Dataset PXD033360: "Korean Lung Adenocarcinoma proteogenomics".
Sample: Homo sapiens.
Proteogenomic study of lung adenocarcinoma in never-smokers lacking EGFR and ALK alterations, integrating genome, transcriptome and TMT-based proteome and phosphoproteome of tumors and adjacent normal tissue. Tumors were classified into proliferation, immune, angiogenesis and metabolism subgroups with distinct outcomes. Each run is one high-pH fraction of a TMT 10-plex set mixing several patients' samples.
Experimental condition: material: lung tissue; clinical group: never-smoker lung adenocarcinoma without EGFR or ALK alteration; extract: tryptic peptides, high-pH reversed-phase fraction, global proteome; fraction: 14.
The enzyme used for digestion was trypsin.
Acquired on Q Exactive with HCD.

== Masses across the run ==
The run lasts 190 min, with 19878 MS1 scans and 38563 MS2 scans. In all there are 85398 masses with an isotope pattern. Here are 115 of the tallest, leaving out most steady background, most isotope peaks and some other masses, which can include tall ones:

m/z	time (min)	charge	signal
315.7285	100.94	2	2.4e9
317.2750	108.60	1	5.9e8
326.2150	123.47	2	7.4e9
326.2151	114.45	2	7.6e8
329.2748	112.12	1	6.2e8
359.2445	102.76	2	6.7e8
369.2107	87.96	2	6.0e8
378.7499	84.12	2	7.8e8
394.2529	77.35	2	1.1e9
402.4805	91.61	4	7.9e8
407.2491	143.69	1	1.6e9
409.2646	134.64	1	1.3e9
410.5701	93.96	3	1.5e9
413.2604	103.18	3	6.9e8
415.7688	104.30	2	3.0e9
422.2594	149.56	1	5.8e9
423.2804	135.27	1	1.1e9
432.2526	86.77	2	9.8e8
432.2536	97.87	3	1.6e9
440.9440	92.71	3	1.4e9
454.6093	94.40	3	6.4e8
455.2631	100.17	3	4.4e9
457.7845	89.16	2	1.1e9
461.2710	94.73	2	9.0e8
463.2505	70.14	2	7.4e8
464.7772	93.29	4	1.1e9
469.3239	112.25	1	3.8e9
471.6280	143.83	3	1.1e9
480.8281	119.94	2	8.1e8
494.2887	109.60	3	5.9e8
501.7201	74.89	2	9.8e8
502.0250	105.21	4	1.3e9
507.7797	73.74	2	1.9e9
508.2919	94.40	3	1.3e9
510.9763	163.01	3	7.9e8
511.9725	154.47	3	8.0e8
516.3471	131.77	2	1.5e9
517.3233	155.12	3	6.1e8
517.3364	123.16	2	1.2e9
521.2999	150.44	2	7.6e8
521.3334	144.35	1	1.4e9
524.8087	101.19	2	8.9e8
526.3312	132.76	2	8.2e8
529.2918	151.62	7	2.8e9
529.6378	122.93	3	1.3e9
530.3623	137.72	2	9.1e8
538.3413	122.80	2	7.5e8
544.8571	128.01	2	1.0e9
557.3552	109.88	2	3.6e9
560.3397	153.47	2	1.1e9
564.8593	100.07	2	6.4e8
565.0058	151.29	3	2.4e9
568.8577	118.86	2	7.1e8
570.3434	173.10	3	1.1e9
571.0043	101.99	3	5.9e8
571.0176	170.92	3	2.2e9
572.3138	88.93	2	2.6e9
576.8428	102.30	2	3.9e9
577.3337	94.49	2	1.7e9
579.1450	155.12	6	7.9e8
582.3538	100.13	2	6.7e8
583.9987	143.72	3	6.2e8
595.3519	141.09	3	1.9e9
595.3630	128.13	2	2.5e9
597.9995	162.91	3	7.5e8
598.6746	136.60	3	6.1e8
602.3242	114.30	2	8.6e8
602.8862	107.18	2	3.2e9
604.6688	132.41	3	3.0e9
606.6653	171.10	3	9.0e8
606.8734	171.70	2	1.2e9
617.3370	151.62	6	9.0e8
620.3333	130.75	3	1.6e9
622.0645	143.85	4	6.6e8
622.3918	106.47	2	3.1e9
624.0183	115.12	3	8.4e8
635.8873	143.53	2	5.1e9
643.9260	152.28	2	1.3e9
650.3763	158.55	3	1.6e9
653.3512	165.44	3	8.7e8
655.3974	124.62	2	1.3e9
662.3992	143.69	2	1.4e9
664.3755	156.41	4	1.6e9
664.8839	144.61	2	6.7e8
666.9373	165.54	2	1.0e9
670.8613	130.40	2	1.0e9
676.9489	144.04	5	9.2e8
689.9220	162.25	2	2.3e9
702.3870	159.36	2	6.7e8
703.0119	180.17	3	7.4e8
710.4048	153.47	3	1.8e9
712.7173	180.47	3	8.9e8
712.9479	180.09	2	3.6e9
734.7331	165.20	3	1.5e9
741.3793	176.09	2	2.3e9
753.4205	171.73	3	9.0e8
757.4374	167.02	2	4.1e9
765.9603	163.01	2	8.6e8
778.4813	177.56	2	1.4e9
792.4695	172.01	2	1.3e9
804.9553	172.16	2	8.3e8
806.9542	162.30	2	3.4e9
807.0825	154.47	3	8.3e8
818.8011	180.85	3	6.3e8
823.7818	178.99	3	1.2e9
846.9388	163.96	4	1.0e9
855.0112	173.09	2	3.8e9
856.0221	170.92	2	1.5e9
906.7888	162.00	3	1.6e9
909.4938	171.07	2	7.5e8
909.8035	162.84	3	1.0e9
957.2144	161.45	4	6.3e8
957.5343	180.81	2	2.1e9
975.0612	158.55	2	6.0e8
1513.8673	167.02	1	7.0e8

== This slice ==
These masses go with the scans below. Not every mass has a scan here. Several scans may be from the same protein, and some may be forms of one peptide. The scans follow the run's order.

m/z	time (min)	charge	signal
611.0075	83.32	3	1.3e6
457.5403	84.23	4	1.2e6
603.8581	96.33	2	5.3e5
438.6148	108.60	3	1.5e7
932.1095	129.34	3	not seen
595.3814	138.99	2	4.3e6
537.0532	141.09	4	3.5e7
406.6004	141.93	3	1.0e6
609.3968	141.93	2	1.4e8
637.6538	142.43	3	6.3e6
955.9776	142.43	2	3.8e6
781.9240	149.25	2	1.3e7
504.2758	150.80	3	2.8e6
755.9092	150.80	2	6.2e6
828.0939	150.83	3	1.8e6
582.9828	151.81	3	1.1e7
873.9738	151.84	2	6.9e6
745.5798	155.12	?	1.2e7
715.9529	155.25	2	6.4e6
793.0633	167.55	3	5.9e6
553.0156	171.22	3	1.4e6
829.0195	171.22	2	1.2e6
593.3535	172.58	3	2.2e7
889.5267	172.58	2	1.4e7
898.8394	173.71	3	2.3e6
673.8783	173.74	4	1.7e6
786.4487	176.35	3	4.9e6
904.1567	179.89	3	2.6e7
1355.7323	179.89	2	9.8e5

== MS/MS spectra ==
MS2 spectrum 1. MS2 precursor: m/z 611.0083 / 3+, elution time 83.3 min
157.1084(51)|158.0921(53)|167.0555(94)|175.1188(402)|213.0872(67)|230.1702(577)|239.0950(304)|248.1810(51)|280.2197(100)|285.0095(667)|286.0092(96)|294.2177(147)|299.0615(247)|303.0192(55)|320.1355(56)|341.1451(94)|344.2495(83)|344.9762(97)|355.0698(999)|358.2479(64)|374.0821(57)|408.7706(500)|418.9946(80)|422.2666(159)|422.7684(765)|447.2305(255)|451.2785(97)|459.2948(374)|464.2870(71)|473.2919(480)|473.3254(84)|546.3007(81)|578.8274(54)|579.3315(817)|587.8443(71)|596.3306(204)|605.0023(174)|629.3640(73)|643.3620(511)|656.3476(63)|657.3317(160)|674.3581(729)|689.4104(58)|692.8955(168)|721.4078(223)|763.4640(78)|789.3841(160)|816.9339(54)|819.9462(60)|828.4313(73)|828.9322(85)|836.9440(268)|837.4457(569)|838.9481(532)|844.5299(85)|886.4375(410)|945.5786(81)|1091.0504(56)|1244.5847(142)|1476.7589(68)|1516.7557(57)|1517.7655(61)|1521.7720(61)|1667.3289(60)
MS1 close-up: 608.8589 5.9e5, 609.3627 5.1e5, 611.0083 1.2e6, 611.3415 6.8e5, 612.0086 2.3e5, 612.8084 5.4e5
Peptide candidates:
1) [+229.1629]-K[+229.1629]QETPDQVGSQR, probability 99%
Source protein: Protein kinase C epsilon type (PRKCE, Q02156)
Marked peaks: 579.3315 (b6(2+)), 422.7684 (b3(2+)), 674.3581 (y6), 230.1702 (intact tag), 643.3620 (b7(2+)), 473.2919 (b4(2+)), 886.4375 (y8), 175.1188 (y1), 447.2305 (y4), 721.4078 (b9(2+)), 605.0023 (precursor-18(3+)), 692.8955 (b8(2+)), 657.3317 (y6-17), 789.3841 (y7), 294.2177 (b1(2+)), 1244.5847 (y11), 341.1451 (int PDQ), 844.5299 (b3), 945.5786 (b4), 546.3007 (y5), 464.2870 (b4-18(2+)), 213.0872 (int PD), 358.2479 (b2(2+)), 656.3476 (y6-18), 819.9462 (b11-18(2+)), 158.0921 (y1-17), 157.1084 (y1-18)

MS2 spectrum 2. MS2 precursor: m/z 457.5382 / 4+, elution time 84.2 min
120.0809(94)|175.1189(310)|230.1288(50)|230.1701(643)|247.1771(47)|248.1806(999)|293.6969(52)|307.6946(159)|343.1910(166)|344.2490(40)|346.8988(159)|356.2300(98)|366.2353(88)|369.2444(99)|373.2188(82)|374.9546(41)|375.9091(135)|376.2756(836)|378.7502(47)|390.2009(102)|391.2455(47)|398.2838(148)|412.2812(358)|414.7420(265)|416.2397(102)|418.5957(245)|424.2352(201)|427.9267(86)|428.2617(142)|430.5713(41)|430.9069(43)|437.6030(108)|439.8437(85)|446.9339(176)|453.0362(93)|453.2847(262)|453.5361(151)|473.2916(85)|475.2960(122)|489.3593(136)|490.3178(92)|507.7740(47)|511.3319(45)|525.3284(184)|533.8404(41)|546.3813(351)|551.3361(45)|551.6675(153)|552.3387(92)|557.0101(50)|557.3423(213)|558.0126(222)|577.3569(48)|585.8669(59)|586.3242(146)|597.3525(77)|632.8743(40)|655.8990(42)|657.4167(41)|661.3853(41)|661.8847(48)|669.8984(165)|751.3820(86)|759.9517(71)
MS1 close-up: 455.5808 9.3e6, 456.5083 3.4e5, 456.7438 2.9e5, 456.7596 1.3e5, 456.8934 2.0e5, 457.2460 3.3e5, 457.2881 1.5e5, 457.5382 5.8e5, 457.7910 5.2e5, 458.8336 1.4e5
Peptide candidates:
1) [+229.1629]-RPK[+229.1629]PESQGIK[+229.1629], probability 85%
2) other, probability 15%
Source protein: Zinc finger protein 281 (ZNF281, Q9Y2X9)
Marked peaks: 376.2756 (y1), 230.1701 (intact tag), 412.2812 (b3-17(2+)), 546.3813 (y3), 453.2847 (precursor-17(4+)), 525.3284 (b5-17(2+)), 446.9339 (b8(3+)), 669.8984 (b8(2+)), 453.5361 (precursor-17(4+)+i), 489.3593 (y2), 356.2300 (b5(3+)), 453.0362 (precursor-18(4+)), 427.9267 (b7(3+)), 577.3569 (b6(2+)), 661.8847 (b8-17(2+)+i), 657.4167 (y4-17), 533.8404 (b5(2+)), 661.3853 (b8-17(2+)), 632.8743 (b7-17(2+))

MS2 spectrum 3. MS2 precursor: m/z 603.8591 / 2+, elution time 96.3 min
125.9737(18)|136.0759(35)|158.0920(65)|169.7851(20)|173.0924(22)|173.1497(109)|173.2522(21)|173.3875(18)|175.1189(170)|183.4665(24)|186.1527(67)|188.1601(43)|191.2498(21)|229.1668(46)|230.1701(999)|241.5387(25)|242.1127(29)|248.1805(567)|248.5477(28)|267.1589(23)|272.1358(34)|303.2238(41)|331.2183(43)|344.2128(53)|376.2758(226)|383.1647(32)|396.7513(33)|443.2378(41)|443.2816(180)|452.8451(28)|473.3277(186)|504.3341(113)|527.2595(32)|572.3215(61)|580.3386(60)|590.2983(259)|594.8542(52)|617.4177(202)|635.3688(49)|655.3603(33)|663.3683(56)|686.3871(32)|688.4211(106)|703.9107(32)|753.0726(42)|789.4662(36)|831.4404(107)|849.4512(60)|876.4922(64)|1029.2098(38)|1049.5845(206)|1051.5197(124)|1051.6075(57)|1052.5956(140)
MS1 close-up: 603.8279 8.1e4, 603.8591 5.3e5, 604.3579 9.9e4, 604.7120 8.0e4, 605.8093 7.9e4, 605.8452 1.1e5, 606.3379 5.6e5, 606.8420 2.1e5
Peptide candidates:
1) [+229.1629]-TSGDLQK[+229.1629], probability 95%
Source protein: Annexin A13 (ANXA13, P27216) (or a close relative)
Marked peaks: 230.1701 (intact tag), 590.2983 (b4), 376.2758 (y1), 617.4177 (y3), 504.3341 (y2), 831.4404 (b6), 876.4922 (y6), 594.8542 (precursor-18(2+)), 331.2183 (b1), 303.2238 (a1), 789.4662 (y5)

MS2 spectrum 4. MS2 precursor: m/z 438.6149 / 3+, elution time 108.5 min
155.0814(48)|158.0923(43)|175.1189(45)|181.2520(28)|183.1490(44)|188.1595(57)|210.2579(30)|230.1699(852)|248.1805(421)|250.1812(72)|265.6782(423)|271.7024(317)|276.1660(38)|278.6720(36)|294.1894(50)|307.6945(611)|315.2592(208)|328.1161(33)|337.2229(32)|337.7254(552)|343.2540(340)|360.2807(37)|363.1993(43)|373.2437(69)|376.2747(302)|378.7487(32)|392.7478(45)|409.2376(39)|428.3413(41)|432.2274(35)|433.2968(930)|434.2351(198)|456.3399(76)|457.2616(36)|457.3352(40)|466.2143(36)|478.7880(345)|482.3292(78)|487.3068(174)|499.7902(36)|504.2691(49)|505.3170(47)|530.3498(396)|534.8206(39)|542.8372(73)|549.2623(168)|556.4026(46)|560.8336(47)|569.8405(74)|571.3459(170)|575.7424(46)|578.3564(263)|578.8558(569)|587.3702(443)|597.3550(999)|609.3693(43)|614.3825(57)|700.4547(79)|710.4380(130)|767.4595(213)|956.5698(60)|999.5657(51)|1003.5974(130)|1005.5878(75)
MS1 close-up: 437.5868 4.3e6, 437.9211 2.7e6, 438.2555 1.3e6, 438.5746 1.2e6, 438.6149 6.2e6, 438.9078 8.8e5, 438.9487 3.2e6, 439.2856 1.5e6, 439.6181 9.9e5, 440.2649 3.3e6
Peptide candidates:
1) [+229.1629]-LRDLGPGK[+229.1629], probability 99%
Source protein: Agrin (AGRN, O00468)
Marked peaks: 597.3550 (b3-17), 433.2968 (y2), 230.1699 (intact tag), 307.6945 (b3(2+)), 587.3702 (y4), 265.6782 (y3(2+)), 530.3498 (y3), 343.2540 (b1), 376.2747 (y1), 767.4595 (b5-17), 315.2592 (a1), 710.4380 (b4-17), 700.4547 (y5), 482.3292 (b2-17), 250.1812 (b2(2+)), 614.3825 (b3), 294.1894 (y4(2+)), 155.0814 (int GP), 392.7478 (b5(2+))

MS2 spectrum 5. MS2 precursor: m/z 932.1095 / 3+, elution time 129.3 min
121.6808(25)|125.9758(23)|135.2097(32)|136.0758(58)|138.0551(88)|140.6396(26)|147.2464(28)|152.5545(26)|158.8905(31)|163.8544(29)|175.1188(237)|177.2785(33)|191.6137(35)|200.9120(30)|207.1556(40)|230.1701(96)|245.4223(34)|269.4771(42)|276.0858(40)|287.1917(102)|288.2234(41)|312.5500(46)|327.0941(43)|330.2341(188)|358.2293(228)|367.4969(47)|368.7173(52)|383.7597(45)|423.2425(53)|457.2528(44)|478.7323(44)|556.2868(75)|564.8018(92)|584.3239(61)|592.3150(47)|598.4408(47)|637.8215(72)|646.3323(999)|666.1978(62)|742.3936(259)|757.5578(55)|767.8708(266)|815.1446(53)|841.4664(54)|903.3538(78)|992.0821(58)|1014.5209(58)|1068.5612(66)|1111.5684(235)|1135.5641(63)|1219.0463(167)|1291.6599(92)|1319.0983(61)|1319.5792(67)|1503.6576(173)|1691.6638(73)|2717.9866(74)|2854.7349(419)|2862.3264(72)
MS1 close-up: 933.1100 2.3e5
Peptide candidates:
1) [+229.1629]-GAPEGTVC[+57.0215]GSDGADYPGEC[+57.0215]QLLRR, probability 90%
Source protein: Agrin (AGRN, O00468)
Marked peaks: 646.3323 (y10(2+)), 767.8708 (y13(2+)), 742.3936 (b6), 175.1188 (y1), 1111.5684 (y9-17), 358.2293 (b2), 330.2341 (a2), 1503.6576 (b14), 1219.0463 (y22(2+)), 287.1917 (b1), 230.1701 (intact tag), 564.8018 (y9(2+)), 1291.6599 (y10), 556.2868 (y9-17(2+)), 637.8215 (y10-17(2+)), 584.3239 (b4), 136.0758 (immonium Y), 1014.5209 (y8-17), 841.4664 (b7), 423.2425 (y6(2+))

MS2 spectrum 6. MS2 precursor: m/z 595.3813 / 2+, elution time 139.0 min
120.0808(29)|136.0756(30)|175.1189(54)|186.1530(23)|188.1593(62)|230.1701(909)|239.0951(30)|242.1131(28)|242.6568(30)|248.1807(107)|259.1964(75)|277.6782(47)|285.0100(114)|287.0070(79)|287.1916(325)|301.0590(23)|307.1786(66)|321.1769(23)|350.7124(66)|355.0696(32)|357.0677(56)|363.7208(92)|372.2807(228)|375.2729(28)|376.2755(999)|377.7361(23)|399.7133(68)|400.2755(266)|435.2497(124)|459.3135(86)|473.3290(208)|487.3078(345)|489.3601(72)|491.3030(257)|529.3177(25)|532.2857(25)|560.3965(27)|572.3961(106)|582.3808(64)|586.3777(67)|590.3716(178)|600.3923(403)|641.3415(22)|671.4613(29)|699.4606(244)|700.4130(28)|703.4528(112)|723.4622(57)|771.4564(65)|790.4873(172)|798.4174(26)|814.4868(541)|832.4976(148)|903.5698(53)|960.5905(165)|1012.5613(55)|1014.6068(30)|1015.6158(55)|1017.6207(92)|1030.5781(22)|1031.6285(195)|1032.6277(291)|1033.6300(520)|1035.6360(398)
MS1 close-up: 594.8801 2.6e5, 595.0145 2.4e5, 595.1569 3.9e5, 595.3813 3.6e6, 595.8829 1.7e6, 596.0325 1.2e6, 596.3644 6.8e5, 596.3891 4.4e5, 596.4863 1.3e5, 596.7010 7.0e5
Peptide candidates:
1) [+229.1629]-GLSLVDK[+229.1629], probability 99%
Source protein: Ribonucleoside-diphosphate reductase subunit M2 (RRM2, P31350)
Marked peaks: 376.2755 (y1), 230.1701 (intact tag), 814.4868 (b6), 600.3923 (b4), 487.3078 (b3), 287.1916 (b1), 400.2755 (b2), 491.3030 (y2), 699.4606 (b5), 372.2807 (a2), 590.3716 (y3), 790.4873 (y5), 703.4528 (y4), 572.3961 (a4), 459.3135 (a3), 259.1964 (a1), 586.3777 (precursor-18(2+)), 582.3808 (b4-18), 903.5698 (y6), 671.4613 (a5)

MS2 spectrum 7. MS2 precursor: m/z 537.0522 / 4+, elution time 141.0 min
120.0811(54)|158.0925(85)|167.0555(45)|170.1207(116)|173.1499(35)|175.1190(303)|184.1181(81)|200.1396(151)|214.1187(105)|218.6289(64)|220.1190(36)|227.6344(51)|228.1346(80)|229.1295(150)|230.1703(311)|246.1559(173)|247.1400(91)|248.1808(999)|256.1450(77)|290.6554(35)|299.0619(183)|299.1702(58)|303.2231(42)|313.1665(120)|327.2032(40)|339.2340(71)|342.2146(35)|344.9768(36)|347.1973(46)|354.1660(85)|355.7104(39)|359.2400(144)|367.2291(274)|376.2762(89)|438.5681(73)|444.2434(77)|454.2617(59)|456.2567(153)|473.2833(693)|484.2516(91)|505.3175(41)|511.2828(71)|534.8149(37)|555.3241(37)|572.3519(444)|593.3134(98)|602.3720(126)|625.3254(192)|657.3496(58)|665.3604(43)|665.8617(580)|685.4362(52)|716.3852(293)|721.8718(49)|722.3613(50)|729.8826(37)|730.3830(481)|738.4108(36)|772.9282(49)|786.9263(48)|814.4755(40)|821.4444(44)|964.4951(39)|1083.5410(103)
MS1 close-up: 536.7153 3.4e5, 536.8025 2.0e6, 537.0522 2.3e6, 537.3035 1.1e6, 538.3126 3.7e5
Peptide candidates: unknown

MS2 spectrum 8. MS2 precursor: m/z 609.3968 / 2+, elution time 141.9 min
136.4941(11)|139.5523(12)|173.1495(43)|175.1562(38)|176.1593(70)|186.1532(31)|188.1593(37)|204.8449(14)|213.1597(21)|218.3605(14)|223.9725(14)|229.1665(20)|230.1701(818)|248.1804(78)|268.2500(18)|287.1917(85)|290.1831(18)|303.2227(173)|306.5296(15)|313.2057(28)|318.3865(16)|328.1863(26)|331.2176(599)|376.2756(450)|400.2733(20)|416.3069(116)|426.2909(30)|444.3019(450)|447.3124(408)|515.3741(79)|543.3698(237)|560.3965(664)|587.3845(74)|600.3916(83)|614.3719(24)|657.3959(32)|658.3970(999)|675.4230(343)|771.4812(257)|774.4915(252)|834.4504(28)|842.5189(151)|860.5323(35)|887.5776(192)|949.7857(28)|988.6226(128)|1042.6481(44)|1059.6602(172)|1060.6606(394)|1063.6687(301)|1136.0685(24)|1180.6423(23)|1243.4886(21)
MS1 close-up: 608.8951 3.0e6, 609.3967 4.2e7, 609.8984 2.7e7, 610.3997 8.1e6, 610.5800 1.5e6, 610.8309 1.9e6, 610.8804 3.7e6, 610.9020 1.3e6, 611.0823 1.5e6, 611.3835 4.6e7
Peptide candidates:
1) [+229.1629]-TLVDIAK[+229.1629], probability 90%
2) [+229.1629]-TLVDLAK[+229.1629], probability 10%
The sequence fits with Ile and with Leu.
Source protein: T-complex protein 1 subunit eta (CCT7, Q99832) (or a close relative)
Marked peaks (best match): 658.3970 (b4), 230.1701 (intact tag), 560.3965 (y3), 331.2176 (b1), 444.3019 (b2), 376.2756 (y1), 447.3124 (y2), 675.4230 (y4), 771.4812 (b5), 774.4915 (y5), 543.3698 (b3), 887.5776 (y6), 303.2227 (a1), 842.5189 (b6), 416.3069 (a2), 600.3916 (precursor-18(2+)), 515.3741 (a3), 426.2909 (b2-18), 328.1863 (int LVD), 213.1597 (int LV)

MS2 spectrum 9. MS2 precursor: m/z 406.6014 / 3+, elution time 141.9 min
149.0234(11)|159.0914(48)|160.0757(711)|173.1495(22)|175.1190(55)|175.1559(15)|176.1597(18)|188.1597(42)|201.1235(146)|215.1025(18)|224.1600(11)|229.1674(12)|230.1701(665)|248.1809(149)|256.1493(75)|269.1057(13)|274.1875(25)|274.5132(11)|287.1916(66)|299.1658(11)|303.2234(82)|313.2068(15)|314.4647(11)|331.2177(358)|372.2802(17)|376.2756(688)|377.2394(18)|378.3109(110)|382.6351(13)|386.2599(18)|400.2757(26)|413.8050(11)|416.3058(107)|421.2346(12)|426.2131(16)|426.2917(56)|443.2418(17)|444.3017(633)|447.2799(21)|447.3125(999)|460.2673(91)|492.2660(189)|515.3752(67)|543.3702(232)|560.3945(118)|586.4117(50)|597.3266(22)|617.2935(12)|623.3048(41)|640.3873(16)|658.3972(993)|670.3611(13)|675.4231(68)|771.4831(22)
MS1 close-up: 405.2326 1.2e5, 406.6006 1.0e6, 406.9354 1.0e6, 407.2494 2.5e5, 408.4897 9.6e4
Same neutral mass as scan 8, in a different charge state and at about the same time. Shared peaks include scan 8's b2, b3, b4, b5, y1, y2, y3 and y4.
Peptide candidates:
1) [+229.1629]-TLVDIAK[+229.1629], probability 85%
2) [+229.1629]-TLVDLAK[+229.1629], probability 10%
The sequence fits with Ile and with Leu.
Source protein: T-complex protein 1 subunit eta (CCT7, Q99832) (or a close relative)
Marked peaks (best match): 447.3125 (y2), 658.3972 (b4), 376.2756 (y1), 230.1701 (intact tag), 444.3017 (b2), 331.2177 (b1), 543.3702 (b3), 560.3945 (y3), 416.3058 (a2), 303.2234 (a1), 675.4231 (y4), 515.3752 (a3), 426.2917 (b2-18), 771.4831 (b5), 215.1025 (int VD), 640.3873 (b4-18), 224.1600 (y2(2+))

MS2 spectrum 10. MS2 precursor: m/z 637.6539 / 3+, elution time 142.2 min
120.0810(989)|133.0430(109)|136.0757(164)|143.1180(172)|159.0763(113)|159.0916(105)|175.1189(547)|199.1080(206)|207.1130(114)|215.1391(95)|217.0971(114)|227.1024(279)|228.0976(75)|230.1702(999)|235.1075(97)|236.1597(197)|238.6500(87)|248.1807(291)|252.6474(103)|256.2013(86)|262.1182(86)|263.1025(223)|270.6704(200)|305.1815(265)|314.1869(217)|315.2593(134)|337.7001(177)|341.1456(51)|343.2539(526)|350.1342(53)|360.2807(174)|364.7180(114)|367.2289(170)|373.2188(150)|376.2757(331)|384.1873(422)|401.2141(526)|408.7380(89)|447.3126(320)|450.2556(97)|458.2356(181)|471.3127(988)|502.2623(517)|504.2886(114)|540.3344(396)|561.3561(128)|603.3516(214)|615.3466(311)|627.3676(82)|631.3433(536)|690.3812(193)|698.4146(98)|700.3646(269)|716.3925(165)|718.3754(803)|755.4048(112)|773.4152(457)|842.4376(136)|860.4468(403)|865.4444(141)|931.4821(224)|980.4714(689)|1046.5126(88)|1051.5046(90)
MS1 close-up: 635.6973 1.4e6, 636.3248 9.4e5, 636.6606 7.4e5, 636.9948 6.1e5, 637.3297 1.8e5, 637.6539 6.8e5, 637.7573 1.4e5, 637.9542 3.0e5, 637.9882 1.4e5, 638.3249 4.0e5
Peptide candidates:
1) [+229.1629]-IQC[+57.0215]SFDASGTLTPER, probability 99%
Source protein: Olfactomedin-like protein 3 (OLFML3, Q9NRN5)
Marked peaks: 230.1702 (intact tag), 120.0810 (immonium F), 471.3127 (b2), 718.3754 (b4), 980.4714 (b6), 175.1189 (y1), 631.3433 (b3), 401.2141 (y3), 343.2539 (b1), 502.2623 (y4), 773.4152 (y7), 384.1873 (y3-17), 860.4468 (y8), 615.3466 (y5), 227.1024 (int PE), 700.3646 (b4-18), 931.4821 (y9), 263.1025 (int FD), 603.3516 (a3), 199.1080 (int TP), 690.3812 (a4), 716.3925 (y6), 865.4444 (b5), 842.4376 (y8-18), 315.2593 (a1), 217.0971 (int SF-18), 207.1130 (int SF-28), 159.0763 (int AS), 755.4048 (y7-18), 133.0430 (immonium C(cam)), 235.1075 (int SF), 215.1391 (int TL), 1051.5046 (b7), 1046.5126 (y10), 350.1342 (int SFD)

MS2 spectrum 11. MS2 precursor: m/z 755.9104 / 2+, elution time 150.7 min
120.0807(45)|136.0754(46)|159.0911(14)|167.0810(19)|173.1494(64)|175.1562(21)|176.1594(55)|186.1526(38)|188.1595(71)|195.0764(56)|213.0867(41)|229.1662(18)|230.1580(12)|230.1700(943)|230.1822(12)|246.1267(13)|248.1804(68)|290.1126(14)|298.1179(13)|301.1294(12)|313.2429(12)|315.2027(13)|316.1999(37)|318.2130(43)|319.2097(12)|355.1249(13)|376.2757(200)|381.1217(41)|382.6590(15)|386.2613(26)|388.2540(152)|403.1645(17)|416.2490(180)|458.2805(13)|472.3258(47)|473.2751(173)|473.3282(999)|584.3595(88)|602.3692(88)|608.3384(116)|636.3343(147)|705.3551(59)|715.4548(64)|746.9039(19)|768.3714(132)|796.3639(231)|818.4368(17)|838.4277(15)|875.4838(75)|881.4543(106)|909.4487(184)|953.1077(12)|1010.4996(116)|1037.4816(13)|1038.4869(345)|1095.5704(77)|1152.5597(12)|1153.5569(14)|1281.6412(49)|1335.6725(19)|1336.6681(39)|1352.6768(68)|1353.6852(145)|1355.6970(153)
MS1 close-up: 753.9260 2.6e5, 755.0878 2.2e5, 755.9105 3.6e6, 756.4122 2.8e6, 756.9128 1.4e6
Peptide candidates:
1) [+229.1629]-WGYC[+57.0215]LEPK[+229.1629], probability 99%
Source protein: Coagulation factor XII (F12, P00748)
Marked peaks: 473.3282 (y2), 230.1700 (intact tag), 1038.4869 (b6), 796.3639 (b4), 376.2757 (y1), 909.4487 (b5), 416.2490 (b1), 473.2751 (b2), 388.2540 (a1), 636.3343 (b3), 768.3714 (a4), 608.3384 (a3), 1010.4996 (a6), 881.4543 (a5), 584.3595 (y3-18), 602.3692 (y3), 1095.5704 (y7), 875.4838 (y5), 715.4548 (y4), 136.0754 (immonium Y), 381.1217 (int GYC[+57.0215]), 746.9039 (precursor-18(2+)), 403.1645 (int C[+57.0215]LE), 159.0911 (immonium W)

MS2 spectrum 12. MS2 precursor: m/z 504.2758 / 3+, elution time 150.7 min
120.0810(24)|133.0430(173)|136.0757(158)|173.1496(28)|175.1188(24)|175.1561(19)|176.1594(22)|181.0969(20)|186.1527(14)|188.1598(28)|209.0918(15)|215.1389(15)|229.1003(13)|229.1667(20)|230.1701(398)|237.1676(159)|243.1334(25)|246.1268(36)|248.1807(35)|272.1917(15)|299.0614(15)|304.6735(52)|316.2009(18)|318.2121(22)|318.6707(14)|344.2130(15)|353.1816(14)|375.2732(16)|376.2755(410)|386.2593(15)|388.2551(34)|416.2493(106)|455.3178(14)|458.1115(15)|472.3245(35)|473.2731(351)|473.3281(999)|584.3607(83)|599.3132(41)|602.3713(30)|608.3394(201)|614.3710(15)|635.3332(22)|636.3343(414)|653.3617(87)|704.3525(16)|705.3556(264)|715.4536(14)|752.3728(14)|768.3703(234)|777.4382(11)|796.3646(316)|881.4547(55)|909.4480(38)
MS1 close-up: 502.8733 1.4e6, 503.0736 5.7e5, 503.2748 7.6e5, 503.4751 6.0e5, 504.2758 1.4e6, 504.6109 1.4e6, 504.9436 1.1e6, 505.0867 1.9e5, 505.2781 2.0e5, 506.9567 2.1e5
The same neutral mass as scan 11, in a different charge state and at about the same time. The peaks in common include scan 11's b2, b3, b4, b5, y1, y2, y3 and y4.
Peptide candidates:
1) [+229.1629]-WGYC[+57.0215]LEPK[+229.1629], probability 99%
Source protein: Coagulation factor XII (F12, P00748)
Marked peaks: 473.3281 (y2), 636.3343 (b3), 376.2755 (y1), 230.1701 (intact tag), 473.2731 (b2), 796.3646 (b4), 768.3703 (a4), 608.3394 (a3), 133.0430 (immonium C(cam)), 237.1676 (y2(2+)), 136.0757 (immonium Y), 416.2493 (b1), 584.3607 (y3-18), 881.4547 (a5), 909.4480 (b5), 388.2551 (a1), 602.3713 (y3), 243.1334 (int LE), 215.1389 (int LE-28), 715.4536 (y4), 455.3178 (y2-18)

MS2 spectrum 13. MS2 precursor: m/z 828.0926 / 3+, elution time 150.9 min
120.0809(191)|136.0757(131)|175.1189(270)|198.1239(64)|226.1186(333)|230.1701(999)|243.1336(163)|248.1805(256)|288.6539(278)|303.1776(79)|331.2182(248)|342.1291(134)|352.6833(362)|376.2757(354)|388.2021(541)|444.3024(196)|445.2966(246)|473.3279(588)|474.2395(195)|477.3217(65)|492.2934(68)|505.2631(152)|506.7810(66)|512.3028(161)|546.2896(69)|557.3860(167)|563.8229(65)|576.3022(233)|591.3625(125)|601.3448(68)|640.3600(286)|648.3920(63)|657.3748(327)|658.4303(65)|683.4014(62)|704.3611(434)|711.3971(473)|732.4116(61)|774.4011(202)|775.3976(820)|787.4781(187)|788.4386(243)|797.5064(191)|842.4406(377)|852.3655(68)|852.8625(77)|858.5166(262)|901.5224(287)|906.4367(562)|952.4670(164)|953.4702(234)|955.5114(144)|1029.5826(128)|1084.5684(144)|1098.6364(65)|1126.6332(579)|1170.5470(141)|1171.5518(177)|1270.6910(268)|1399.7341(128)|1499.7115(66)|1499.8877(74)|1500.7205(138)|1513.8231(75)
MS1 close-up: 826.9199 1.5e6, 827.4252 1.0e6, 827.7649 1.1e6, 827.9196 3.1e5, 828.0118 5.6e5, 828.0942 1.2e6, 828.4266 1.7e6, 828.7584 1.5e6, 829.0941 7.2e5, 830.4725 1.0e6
Peptide candidates:
1) [+229.1629]-M[+15.9949]QAQAMLEGSPQLNM[+15.9949]VGLFR, probability 90%
Source protein: Mitochondrial adenyl nucleotide antiporter SLC25A24 (SLC25A24, Q6NUK1)
Marked peaks: 230.1701 (intact tag), 775.3976 (b5), 1126.6332 (y10-64), 906.4367 (b6), 711.3971 (b5-64), 704.3611 (b4), 842.4406 (b6-64), 901.5224 (y8-64), 640.3600 (b4-64), 175.1189 (y1), 1270.6910 (y12-64), 788.4386 (y7-64), 576.3022 (b3), 474.2395 (int LNM[+15.9949]V), 120.0809 (immonium F), 512.3028 (b3-64), 505.2631 (b2), 1084.5684 (b8-64), 1399.7341 (y13-64), 1029.5826 (y9-64), 591.3625 (y5), 492.2934 (y4), 1499.7115 (b12-18)

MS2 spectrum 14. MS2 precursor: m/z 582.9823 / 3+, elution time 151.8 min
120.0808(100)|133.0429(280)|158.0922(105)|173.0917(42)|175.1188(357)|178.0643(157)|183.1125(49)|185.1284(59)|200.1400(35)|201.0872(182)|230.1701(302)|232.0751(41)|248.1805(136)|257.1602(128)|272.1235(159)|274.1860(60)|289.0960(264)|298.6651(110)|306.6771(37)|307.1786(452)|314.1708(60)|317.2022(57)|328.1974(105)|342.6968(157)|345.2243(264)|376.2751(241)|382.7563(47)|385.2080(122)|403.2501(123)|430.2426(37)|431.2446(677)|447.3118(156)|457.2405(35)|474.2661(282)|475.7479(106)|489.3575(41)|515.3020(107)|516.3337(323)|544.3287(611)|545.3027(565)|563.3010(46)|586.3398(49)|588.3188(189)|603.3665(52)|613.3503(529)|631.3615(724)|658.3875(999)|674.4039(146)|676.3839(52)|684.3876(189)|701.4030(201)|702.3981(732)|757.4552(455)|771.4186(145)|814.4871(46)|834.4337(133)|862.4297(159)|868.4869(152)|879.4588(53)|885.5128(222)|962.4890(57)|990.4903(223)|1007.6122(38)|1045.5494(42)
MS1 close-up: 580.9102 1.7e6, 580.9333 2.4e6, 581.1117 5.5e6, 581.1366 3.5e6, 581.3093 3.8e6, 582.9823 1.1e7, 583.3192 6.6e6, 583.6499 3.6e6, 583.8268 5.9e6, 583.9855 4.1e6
Peptide candidates:
1) [+229.1629]-SNISAC[+57.0215]QVIAEAVR, probability 99%
Source protein: T-complex protein 1 subunit eta (CCT7, Q99832)
Marked peaks: 658.3875 (y6), 702.3981 (b5), 631.3615 (b4), 431.2446 (b2), 544.3287 (b3), 545.3027 (y5), 613.3503 (b4-18), 757.4552 (y7), 175.1188 (y1), 516.3337 (a3), 230.1701 (intact tag), 474.2661 (y4), 133.0429 (immonium C(cam)), 289.0960 (int C[+57.0215]Q), 345.2243 (y3), 990.4903 (b7), 885.5128 (y8), 684.3876 (b5-18), 201.0872 (int AE), 272.1235 (int AEA), 862.4297 (b6), 868.4869 (y8-17), 674.4039 (a5), 834.4337 (a6), 257.1602 (y2-17), 403.2501 (a2), 385.2080 (int IAEA), 328.1974 (y3-17), 158.0922 (y1-17), 314.1708 (int IAE), 274.1860 (y2), 185.1284 (int IA), 317.2022 (b1), 962.4890 (a7), 603.3665 (a4), 173.0917 (int AE-28), 1045.5494 (y9), 232.0751 (int AC[+57.0215]), 457.2405 (y4-17)

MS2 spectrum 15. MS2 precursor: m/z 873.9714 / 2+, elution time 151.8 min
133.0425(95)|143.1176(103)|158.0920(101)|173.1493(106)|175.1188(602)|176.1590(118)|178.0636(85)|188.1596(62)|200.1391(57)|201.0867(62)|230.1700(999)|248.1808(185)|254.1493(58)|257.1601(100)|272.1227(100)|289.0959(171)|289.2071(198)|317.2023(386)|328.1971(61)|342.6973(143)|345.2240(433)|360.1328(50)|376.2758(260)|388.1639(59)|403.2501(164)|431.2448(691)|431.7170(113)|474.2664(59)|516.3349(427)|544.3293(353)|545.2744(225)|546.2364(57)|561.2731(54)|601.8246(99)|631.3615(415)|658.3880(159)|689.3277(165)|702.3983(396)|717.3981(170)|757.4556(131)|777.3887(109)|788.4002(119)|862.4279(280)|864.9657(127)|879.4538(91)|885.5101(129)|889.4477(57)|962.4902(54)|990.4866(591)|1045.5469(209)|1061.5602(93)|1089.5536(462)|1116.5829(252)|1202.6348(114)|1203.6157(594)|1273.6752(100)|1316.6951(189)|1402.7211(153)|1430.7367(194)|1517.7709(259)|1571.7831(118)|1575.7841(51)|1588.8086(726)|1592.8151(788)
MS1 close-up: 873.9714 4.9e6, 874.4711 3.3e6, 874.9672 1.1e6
The same neutral mass as scan 14, at another charge and at about the same time. Shared peaks include that scan's b7, y1, y3, y4, y6, y7, y8 and y9.
Peptide candidates:
1) [+229.1629]-SNISAC[+57.0215]QVIAEAVR, probability 99%
Source protein: T-complex protein 1 subunit eta (CCT7, Q99832)
Marked peaks: 230.1700 (intact tag), 431.2448 (b2), 175.1188 (y1), 1203.6157 (y11), 990.4866 (b7), 1089.5536 (b8), 345.2240 (y3), 516.3349 (a3), 631.3615 (b4), 702.3983 (b5), 317.2023 (b1), 544.3293 (b3), 862.4279 (b6), 1116.5829 (y10), 1045.5469 (y9), 289.2071 (a1), 1430.7367 (y13), 1316.6951 (y12), 289.0959 (int C[+57.0215]Q), 403.2501 (a2), 658.3880 (y6), 1402.7211 (b11), 757.4556 (y7), 885.5101 (y8), 864.9657 (precursor-18(2+)), 1202.6348 (b9), 158.0920 (y1-17), 272.1227 (int AEA), 257.1601 (y2-17), 1273.6752 (b10), 133.0425 (immonium C(cam)), 1061.5602 (a8), 201.0867 (int AE), 328.1971 (y3-17), 474.2664 (y4), 388.1639 (int C[+57.0215]QV), 962.4902 (a7), 360.1328 (int AC[+57.0215]Q)

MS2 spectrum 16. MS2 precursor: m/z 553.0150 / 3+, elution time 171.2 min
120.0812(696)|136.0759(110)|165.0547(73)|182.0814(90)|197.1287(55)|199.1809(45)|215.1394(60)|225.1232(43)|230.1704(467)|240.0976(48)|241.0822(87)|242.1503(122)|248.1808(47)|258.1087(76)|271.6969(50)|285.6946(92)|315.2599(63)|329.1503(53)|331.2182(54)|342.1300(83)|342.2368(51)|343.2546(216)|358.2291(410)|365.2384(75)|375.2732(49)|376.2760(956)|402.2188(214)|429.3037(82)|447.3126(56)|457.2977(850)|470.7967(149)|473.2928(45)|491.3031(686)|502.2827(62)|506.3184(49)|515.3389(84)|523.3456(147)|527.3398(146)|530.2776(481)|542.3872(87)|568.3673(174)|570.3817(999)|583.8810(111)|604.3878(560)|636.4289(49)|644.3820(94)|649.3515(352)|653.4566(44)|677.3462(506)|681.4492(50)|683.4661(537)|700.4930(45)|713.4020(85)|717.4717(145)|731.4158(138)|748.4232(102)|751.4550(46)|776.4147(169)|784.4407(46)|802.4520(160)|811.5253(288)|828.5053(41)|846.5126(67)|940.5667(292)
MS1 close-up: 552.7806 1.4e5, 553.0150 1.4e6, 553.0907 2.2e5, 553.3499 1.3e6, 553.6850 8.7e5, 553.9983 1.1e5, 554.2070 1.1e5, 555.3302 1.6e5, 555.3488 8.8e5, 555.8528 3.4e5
Peptide candidates:
1) [+229.1629]-QVILQELLDK[+229.1629], probability 99%
Source protein: WD repeat- and FYVE domain-containing protein 4 (WDFY4, Q6ZS81)
Marked peaks: 570.3817 (b3), 376.2760 (y1), 457.2977 (b2), 491.3031 (y2), 604.3878 (y3), 683.4661 (b4), 230.1704 (intact tag), 358.2291 (b1), 940.5667 (b6), 811.5253 (b5), 717.4717 (y4), 242.1503 (int LQ), 542.3872 (a3), 429.3037 (a2), 258.1087 (int QE), 846.5126 (y5), 240.0976 (int QE-18), 473.2928 (y2-18), 828.5053 (y5-18)

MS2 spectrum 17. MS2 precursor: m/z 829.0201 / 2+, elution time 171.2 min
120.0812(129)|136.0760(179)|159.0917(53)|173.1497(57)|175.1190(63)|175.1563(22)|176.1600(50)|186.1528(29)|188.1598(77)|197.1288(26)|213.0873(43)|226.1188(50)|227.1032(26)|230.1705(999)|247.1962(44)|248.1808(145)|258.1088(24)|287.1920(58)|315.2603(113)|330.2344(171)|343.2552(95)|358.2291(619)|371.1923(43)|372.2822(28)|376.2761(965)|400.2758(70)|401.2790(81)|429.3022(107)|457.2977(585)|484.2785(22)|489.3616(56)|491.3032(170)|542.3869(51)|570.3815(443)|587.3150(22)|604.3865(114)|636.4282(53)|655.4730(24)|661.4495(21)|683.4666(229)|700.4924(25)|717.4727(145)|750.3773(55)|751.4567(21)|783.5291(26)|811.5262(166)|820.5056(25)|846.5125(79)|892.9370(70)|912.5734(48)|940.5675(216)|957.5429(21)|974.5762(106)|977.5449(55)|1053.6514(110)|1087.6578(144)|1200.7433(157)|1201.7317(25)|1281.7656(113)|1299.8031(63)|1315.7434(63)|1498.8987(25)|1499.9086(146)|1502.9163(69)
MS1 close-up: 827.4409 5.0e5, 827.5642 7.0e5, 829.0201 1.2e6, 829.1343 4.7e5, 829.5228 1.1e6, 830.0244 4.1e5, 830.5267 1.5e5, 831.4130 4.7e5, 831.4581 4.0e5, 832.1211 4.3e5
The same neutral mass as scan 16, at another charge and at about the same time. The peaks in common include scan 16's b4, b5, b6, y1, y2, y3, y4 and y5.
Peptide candidates:
1) [+229.1629]-QVILQELLDK[+229.1629], probability 99%
Source protein: WD repeat- and FYVE domain-containing protein 4 (WDFY4, Q6ZS81)
Marked peaks: 230.1705 (intact tag), 376.2761 (y1), 358.2291 (b1), 457.2977 (b2), 570.3815 (b3), 683.4666 (b4), 940.5675 (b6), 330.2344 (a1), 491.3032 (y2), 811.5262 (b5), 1200.7433 (y8), 717.4727 (y4), 1087.6578 (y7), 604.3865 (y3), 1281.7656 (b9), 1053.6514 (b7), 429.3022 (a2), 974.5762 (y6), 846.5125 (y5), 1299.8031 (y9), 542.3869 (a3), 912.5734 (a6), 371.1923 (int LQE), 783.5291 (a5), 820.5056 (precursor-17(2+)), 258.1088 (int QE), 655.4730 (a4), 484.2785 (int ILQE), 957.5429 (y6-17)

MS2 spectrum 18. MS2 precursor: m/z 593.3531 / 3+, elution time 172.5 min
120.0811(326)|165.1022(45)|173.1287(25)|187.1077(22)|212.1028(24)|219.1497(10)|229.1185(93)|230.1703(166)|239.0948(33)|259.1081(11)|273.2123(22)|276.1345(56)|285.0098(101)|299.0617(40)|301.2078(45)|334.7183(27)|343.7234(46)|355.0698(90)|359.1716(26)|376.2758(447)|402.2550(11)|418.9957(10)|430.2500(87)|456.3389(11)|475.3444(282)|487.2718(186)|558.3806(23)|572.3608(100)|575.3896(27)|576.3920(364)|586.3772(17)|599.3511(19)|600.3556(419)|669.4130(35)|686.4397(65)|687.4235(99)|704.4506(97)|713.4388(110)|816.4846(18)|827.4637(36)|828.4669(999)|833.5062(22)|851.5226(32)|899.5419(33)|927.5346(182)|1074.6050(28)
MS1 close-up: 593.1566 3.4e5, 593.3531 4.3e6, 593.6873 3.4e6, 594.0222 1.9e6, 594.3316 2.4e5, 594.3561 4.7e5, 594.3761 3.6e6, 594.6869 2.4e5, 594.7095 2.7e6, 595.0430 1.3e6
Peptide candidates:
1) [+229.1629]-AEGILDVFQTVK[+229.1629], probability 99%
Source protein: Receptor-type tyrosine-protein phosphatase alpha (PTPRA, P18433)
Marked peaks: 828.4669 (b6), 376.2758 (y1), 600.3556 (b4), 576.3920 (y3), 120.0811 (immonium F), 475.3444 (y2), 487.2718 (b3), 927.5346 (b7), 230.1703 (intact tag), 713.4388 (b5), 572.3608 (a4), 687.4235 (y4-17), 704.4506 (y4), 229.1185 (int LD), 430.2500 (b2), 686.4397 (y4-18), 276.1345 (int FQ), 343.7234 (y4-18(2+)), 301.2078 (b1), 899.5419 (a7), 851.5226 (y5), 1074.6050 (b8), 558.3806 (y3-18), 833.5062 (y5-18), 273.2123 (a1), 402.2550 (a2)

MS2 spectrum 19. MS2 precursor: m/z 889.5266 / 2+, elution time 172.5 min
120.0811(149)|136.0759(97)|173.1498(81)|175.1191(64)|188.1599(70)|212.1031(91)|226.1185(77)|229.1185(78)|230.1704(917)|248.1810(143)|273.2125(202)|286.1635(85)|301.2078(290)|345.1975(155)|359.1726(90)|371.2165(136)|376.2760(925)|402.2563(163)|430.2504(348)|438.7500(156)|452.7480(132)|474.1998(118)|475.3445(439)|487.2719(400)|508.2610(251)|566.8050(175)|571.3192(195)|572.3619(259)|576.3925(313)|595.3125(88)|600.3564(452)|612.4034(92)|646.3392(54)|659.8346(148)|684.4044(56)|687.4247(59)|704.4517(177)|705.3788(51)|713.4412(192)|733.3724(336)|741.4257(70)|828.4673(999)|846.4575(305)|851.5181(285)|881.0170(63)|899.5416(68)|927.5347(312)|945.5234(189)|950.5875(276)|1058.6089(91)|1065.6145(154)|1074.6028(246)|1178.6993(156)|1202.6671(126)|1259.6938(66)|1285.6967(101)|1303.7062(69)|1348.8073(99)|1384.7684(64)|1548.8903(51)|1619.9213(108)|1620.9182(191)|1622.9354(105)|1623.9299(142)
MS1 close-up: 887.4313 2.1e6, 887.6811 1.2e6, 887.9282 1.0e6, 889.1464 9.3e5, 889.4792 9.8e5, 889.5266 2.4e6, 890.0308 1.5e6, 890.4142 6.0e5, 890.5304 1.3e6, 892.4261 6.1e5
The same neutral mass as scan 18, in a different charge state and at about the same time. Shared peaks include that scan's b6, b7, b8, y1, y2, y3, y4 and y5.
Peptide candidates:
1) [+229.1629]-AEGILDVFQTVK[+229.1629], probability 99%
Source protein: Receptor-type tyrosine-protein phosphatase alpha (PTPRA, P18433)
Marked peaks: 828.4673 (b6), 376.2760 (y1), 230.1704 (intact tag), 600.3564 (b4), 475.3445 (y2), 487.2719 (b3), 430.2504 (b2), 576.3925 (y3), 927.5347 (b7), 301.2078 (b1), 851.5181 (y5), 950.5875 (y6), 572.3619 (a4), 1074.6028 (b8), 273.2125 (a1), 713.4412 (b5), 704.4517 (y4), 402.2563 (a2), 1178.6993 (y8), 1065.6145 (y7), 120.0811 (immonium F), 1202.6671 (b9), 1285.6967 (b10-18), 1348.8073 (y10), 229.1185 (int LD), 1303.7062 (b10), 899.5416 (a7), 1384.7684 (b11-18), 881.0170 (precursor-17(2+)), 687.4247 (y4-17)

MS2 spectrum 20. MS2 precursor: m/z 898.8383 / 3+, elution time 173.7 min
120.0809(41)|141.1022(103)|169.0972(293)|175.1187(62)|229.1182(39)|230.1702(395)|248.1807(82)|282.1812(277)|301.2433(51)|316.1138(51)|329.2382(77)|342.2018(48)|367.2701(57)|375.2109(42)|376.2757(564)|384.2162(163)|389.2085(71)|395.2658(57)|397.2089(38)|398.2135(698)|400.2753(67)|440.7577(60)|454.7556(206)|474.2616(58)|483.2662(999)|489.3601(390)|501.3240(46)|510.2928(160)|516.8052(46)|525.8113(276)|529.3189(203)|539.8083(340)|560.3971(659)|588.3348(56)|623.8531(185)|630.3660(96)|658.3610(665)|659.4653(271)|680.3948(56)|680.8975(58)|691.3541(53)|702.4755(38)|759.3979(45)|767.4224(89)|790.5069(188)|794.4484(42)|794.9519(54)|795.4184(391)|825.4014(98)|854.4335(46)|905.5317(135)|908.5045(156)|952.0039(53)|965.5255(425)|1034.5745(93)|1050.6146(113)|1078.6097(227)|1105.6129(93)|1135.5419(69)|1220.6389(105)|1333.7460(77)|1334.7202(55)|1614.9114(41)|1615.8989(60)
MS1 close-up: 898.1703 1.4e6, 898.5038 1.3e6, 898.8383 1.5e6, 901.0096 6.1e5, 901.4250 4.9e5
Peptide candidates:
1) [+229.1629]-VAEEHLGIPALLDAEDMVALK[+229.1629] via the M+2 peak, probability 99%
Source protein: MICAL-like protein 2 (MICALL2, Q8IY33)
Marked peaks: 483.2662 (b7(2+)), 398.2135 (b5(2+)), 658.3610 (b4), 560.3971 (y3), 376.2757 (y1), 965.5255 (b7), 230.1702 (intact tag), 795.4184 (b5), 489.3601 (y2), 539.8083 (b8(2+)), 169.0972 (int PA), 282.1812 (int IPA), 659.4653 (y4), 1078.6097 (b8), 454.7556 (b6(2+)), 529.3189 (b3), 790.5069 (y5), 623.8531 (b10(2+)), 510.2928 (int PALLD), 908.5045 (b6), 905.5317 (y6), 1050.6146 (a8), 1220.6389 (y9), 141.1022 (int PA-28), 630.3660 (a4), 1105.6129 (y8), 1034.5745 (y7), 767.4224 (a5), 329.2382 (b1), 389.2085 (b5-18(2+)), 400.2753 (b2), 680.8975 (b11(2+)+i), 474.2616 (b7-18(2+)), 395.2658 (int IPAL), 588.3348 (b9(2+)), 680.3948 (b11(2+)), 794.9519 (b13(2+)+i), 952.0039 (b16(2+)), 301.2433 (a1), 316.1138 (int DAE), 342.2018 (int LLD), 501.3240 (a3), 794.4484 (b13(2+)), 1614.9114 (y13), 229.1182 (int LD)

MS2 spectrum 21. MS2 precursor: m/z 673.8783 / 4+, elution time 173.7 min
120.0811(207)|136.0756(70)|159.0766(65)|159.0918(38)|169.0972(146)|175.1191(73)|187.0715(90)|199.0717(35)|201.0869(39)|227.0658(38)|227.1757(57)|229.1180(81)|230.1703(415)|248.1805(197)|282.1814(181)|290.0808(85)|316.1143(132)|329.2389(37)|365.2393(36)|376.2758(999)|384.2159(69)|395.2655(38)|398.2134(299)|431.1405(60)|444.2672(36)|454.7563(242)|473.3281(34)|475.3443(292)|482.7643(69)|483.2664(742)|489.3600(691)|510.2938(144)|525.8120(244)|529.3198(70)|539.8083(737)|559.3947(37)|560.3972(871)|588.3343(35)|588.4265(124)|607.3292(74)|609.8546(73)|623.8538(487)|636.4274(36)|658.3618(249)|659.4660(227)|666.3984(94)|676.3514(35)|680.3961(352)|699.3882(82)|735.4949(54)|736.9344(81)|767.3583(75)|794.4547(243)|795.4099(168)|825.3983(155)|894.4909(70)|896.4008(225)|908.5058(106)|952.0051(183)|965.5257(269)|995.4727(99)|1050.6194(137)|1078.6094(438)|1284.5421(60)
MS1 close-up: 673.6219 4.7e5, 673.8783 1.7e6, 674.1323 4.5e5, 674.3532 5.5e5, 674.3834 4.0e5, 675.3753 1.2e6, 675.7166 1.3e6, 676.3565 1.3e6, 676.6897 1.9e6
Peptide candidates:
1) [+229.1629]-VAEEHLGIPALLDAEDMVALK[+229.1629], probability 99%
Source protein: MICAL-like protein 2 (MICALL2, Q8IY33)
Marked peaks: 376.2758 (y1), 560.3972 (y3), 483.2664 (b7(2+)), 539.8083 (b8(2+)), 489.3600 (y2), 623.8538 (b10(2+)), 1078.6094 (b8), 230.1703 (intact tag), 680.3961 (b11(2+)), 398.2134 (b5(2+)), 965.5257 (b7), 658.3618 (b4), 794.4547 (b13(2+)), 454.7563 (b6(2+)), 659.4660 (y4), 952.0051 (b16(2+)), 282.1814 (int IPA), 169.0972 (int PA), 510.2938 (int PALLD), 1050.6194 (a8), 316.1143 (int DAE), 908.5058 (b6), 187.0715 (int DA), 736.9344 (b12(2+)), 229.1180 (int LD), 529.3198 (b3), 894.4909 (b15(2+)), 159.0766 (int DA-28), 431.1405 (int DAED), 227.1757 (int LL), 201.0869 (int AE), 395.2655 (int IPAL), 329.2389 (b1), 444.2672 (y6-18(2+)), 588.3343 (b9(2+))

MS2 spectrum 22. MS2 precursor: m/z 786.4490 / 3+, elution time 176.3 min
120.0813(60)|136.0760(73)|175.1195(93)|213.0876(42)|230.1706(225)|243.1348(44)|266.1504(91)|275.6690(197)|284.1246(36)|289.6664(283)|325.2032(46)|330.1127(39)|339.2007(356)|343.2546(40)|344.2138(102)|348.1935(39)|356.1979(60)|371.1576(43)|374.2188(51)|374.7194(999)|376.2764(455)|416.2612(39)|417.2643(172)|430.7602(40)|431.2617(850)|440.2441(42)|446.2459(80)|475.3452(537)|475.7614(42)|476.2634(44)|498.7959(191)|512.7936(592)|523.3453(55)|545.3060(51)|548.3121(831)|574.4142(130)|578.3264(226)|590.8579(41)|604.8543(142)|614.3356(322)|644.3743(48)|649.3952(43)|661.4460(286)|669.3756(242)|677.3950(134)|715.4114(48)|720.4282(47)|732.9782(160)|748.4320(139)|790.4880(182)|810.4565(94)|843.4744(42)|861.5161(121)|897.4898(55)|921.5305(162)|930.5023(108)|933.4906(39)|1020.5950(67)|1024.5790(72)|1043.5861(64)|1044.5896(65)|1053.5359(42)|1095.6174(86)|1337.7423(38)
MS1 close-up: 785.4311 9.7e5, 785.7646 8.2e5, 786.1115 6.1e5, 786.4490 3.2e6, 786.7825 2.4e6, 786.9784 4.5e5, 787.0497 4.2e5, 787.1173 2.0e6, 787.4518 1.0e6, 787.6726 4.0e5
Peptide candidates:
1) [+229.1629]-NPHVALYALEVMESVVK[+229.1629], probability 99%
Source protein: Hepatocyte growth factor-regulated tyrosine kinase substrate (HGS, O14964)
Marked peaks: 374.7194 (b5(2+)), 431.2617 (b6(2+)), 548.3121 (b8(2+)), 512.7936 (b7(2+)), 475.3452 (y2), 376.2764 (y1), 339.2007 (b4(2+)), 661.4460 (y4), 289.6664 (b3(2+)), 669.3756 (b10(2+)), 578.3264 (b3), 230.1706 (intact tag), 790.4880 (y5), 921.5305 (y6), 604.8543 (b9(2+)), 748.4320 (b5), 677.3950 (b4), 574.4142 (y3), 861.5161 (b6), 344.2138 (b1), 1095.6174 (b8), 136.0760 (immonium Y), 1024.5790 (b7), 1020.5950 (y7), 243.1348 (int LE), 649.3952 (a4), 933.4906 (b15-17(2+)), 348.1935 (int ALY), 1337.7423 (b10)

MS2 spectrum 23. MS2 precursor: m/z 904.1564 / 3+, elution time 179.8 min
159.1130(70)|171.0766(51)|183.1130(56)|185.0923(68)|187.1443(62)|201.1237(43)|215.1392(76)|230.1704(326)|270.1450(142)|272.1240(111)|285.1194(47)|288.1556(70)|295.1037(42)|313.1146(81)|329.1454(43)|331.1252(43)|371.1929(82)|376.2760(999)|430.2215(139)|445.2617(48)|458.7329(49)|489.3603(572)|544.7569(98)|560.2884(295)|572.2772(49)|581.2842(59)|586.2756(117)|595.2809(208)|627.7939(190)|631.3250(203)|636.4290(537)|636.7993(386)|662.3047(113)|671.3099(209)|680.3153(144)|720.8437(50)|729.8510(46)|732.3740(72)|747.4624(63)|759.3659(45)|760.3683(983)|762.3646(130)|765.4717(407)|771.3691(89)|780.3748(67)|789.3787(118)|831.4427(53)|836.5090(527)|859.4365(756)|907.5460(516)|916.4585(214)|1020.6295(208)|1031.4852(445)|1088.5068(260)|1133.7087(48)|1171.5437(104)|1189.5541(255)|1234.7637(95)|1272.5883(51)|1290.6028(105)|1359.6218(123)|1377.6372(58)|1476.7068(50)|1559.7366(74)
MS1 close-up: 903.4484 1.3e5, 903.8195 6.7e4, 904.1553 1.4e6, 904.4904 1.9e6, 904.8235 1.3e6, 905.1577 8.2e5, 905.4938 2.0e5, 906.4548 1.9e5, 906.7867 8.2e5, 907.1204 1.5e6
Peptide candidates:
1) [+229.1629]-SQDAEVGDGTTSVTLLAAEFLK[+229.1629], probability 99%
Source protein: T-complex protein 1 subunit eta (CCT7, Q99832)
Marked peaks: 376.2760 (y1), 760.3683 (b5), 859.4365 (b6), 489.3603 (y2), 636.4290 (y3), 836.5090 (y5), 907.5460 (y6), 1031.4852 (b8), 765.4717 (y4), 230.1704 (intact tag), 560.2884 (b3), 1088.5068 (b9), 1189.5541 (b10), 916.4585 (b7), 1020.6295 (y7), 631.3250 (b4), 270.1450 (int TSV-18), 1359.6218 (b12-18), 272.1240 (int VGD), 1290.6028 (b11), 1171.5437 (b10-18), 1234.7637 (y9), 215.1392 (int TL), 1559.7366 (b14-18), 732.3740 (a5), 288.1556 (int TSV), 747.4624 (y4-18), 187.1443 (int TL-28), 1377.6372 (b12), 183.1130 (int VT-18), 831.4427 (a6), 1272.5883 (b11-18), 1476.7068 (b13), 445.2617 (b2), 1133.7087 (y8), 329.1454 (int VGDG), 331.1252 (int GDGT), 201.1237 (int VT)

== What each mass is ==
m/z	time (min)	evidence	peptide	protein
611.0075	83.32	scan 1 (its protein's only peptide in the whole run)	[+229.1629]-K[+229.1629]QETPDQVGSQR	PRKCE (rests on one peptide)
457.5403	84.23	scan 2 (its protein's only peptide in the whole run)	[+229.1629]-RPK[+229.1629]PESQGIK[+229.1629]	ZNF281 (rests on one peptide)
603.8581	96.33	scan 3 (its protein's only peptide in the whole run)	[+229.1629]-TSGDLQK[+229.1629]	ANXA13 (or a close relative) (rests on one peptide)
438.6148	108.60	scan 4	[+229.1629]-LRDLGPGK[+229.1629]	AGRN
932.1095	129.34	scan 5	[+229.1629]-GAPEGTVC[+57.0215]GSDGADYPGEC[+57.0215]QLLRR	AGRN
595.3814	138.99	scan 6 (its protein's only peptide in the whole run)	[+229.1629]-GLSLVDK[+229.1629]	RRM2 (rests on one peptide)
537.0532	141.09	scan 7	unassigned	-
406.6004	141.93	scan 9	[+229.1629]-TLVDIAK[+229.1629]	CCT7 (or a close relative)
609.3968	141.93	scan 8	[+229.1629]-TLVDIAK[+229.1629]	CCT7 (or a close relative)
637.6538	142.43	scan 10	[+229.1629]-IQC[+57.0215]SFDASGTLTPER	OLFML3
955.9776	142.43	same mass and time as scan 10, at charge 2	[+229.1629]-IQC[+57.0215]SFDASGTLTPER	OLFML3
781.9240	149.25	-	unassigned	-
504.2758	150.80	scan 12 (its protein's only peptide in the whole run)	[+229.1629]-WGYC[+57.0215]LEPK[+229.1629]	F12 (rests on one peptide)
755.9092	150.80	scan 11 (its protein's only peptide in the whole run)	[+229.1629]-WGYC[+57.0215]LEPK[+229.1629]	F12 (rests on one peptide)
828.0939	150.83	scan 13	[+229.1629]-M[+15.9949]QAQAMLEGSPQLNM[+15.9949]VGLFR	SLC25A24
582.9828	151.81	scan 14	[+229.1629]-SNISAC[+57.0215]QVIAEAVR	CCT7
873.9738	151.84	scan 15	[+229.1629]-SNISAC[+57.0215]QVIAEAVR	CCT7
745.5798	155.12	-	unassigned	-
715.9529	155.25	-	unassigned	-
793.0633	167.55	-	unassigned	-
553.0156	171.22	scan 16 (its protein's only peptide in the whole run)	[+229.1629]-QVILQELLDK[+229.1629]	WDFY4 (rests on one peptide)
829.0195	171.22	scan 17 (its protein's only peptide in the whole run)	[+229.1629]-QVILQELLDK[+229.1629]	WDFY4 (rests on one peptide)
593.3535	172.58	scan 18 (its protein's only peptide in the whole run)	[+229.1629]-AEGILDVFQTVK[+229.1629]	PTPRA (rests on one peptide)
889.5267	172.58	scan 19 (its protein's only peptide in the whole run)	[+229.1629]-AEGILDVFQTVK[+229.1629]	PTPRA (rests on one peptide)
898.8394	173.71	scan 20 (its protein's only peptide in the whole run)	[+229.1629]-VAEEHLGIPALLDAEDMVALK[+229.1629] via the M+2 peak	MICALL2 (rests on one peptide)
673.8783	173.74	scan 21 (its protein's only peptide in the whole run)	[+229.1629]-VAEEHLGIPALLDAEDMVALK[+229.1629]	MICALL2 (rests on one peptide)
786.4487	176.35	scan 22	[+229.1629]-NPHVALYALEVMESVVK[+229.1629]	HGS
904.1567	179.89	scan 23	[+229.1629]-SQDAEVGDGTTSVTLLAAEFLK[+229.1629]	CCT7
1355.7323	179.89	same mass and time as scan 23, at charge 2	[+229.1629]-SQDAEVGDGTTSVTLLAAEFLK[+229.1629]	CCT7

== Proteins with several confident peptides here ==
- Scans 4 and 5: 2 peptides of Agrin (AGRN, O00468). These scans cover residues 278-301 and 1191-1198 of its 2068 residues.
- Scans 8, 9, 14, 15 and 23: 3 peptides of T-complex protein 1 subunit eta (CCT7, Q99832). These scans cover residues 24-37 and 78-106 of its 543 residues. 1 of the peptides could also come from a close relative.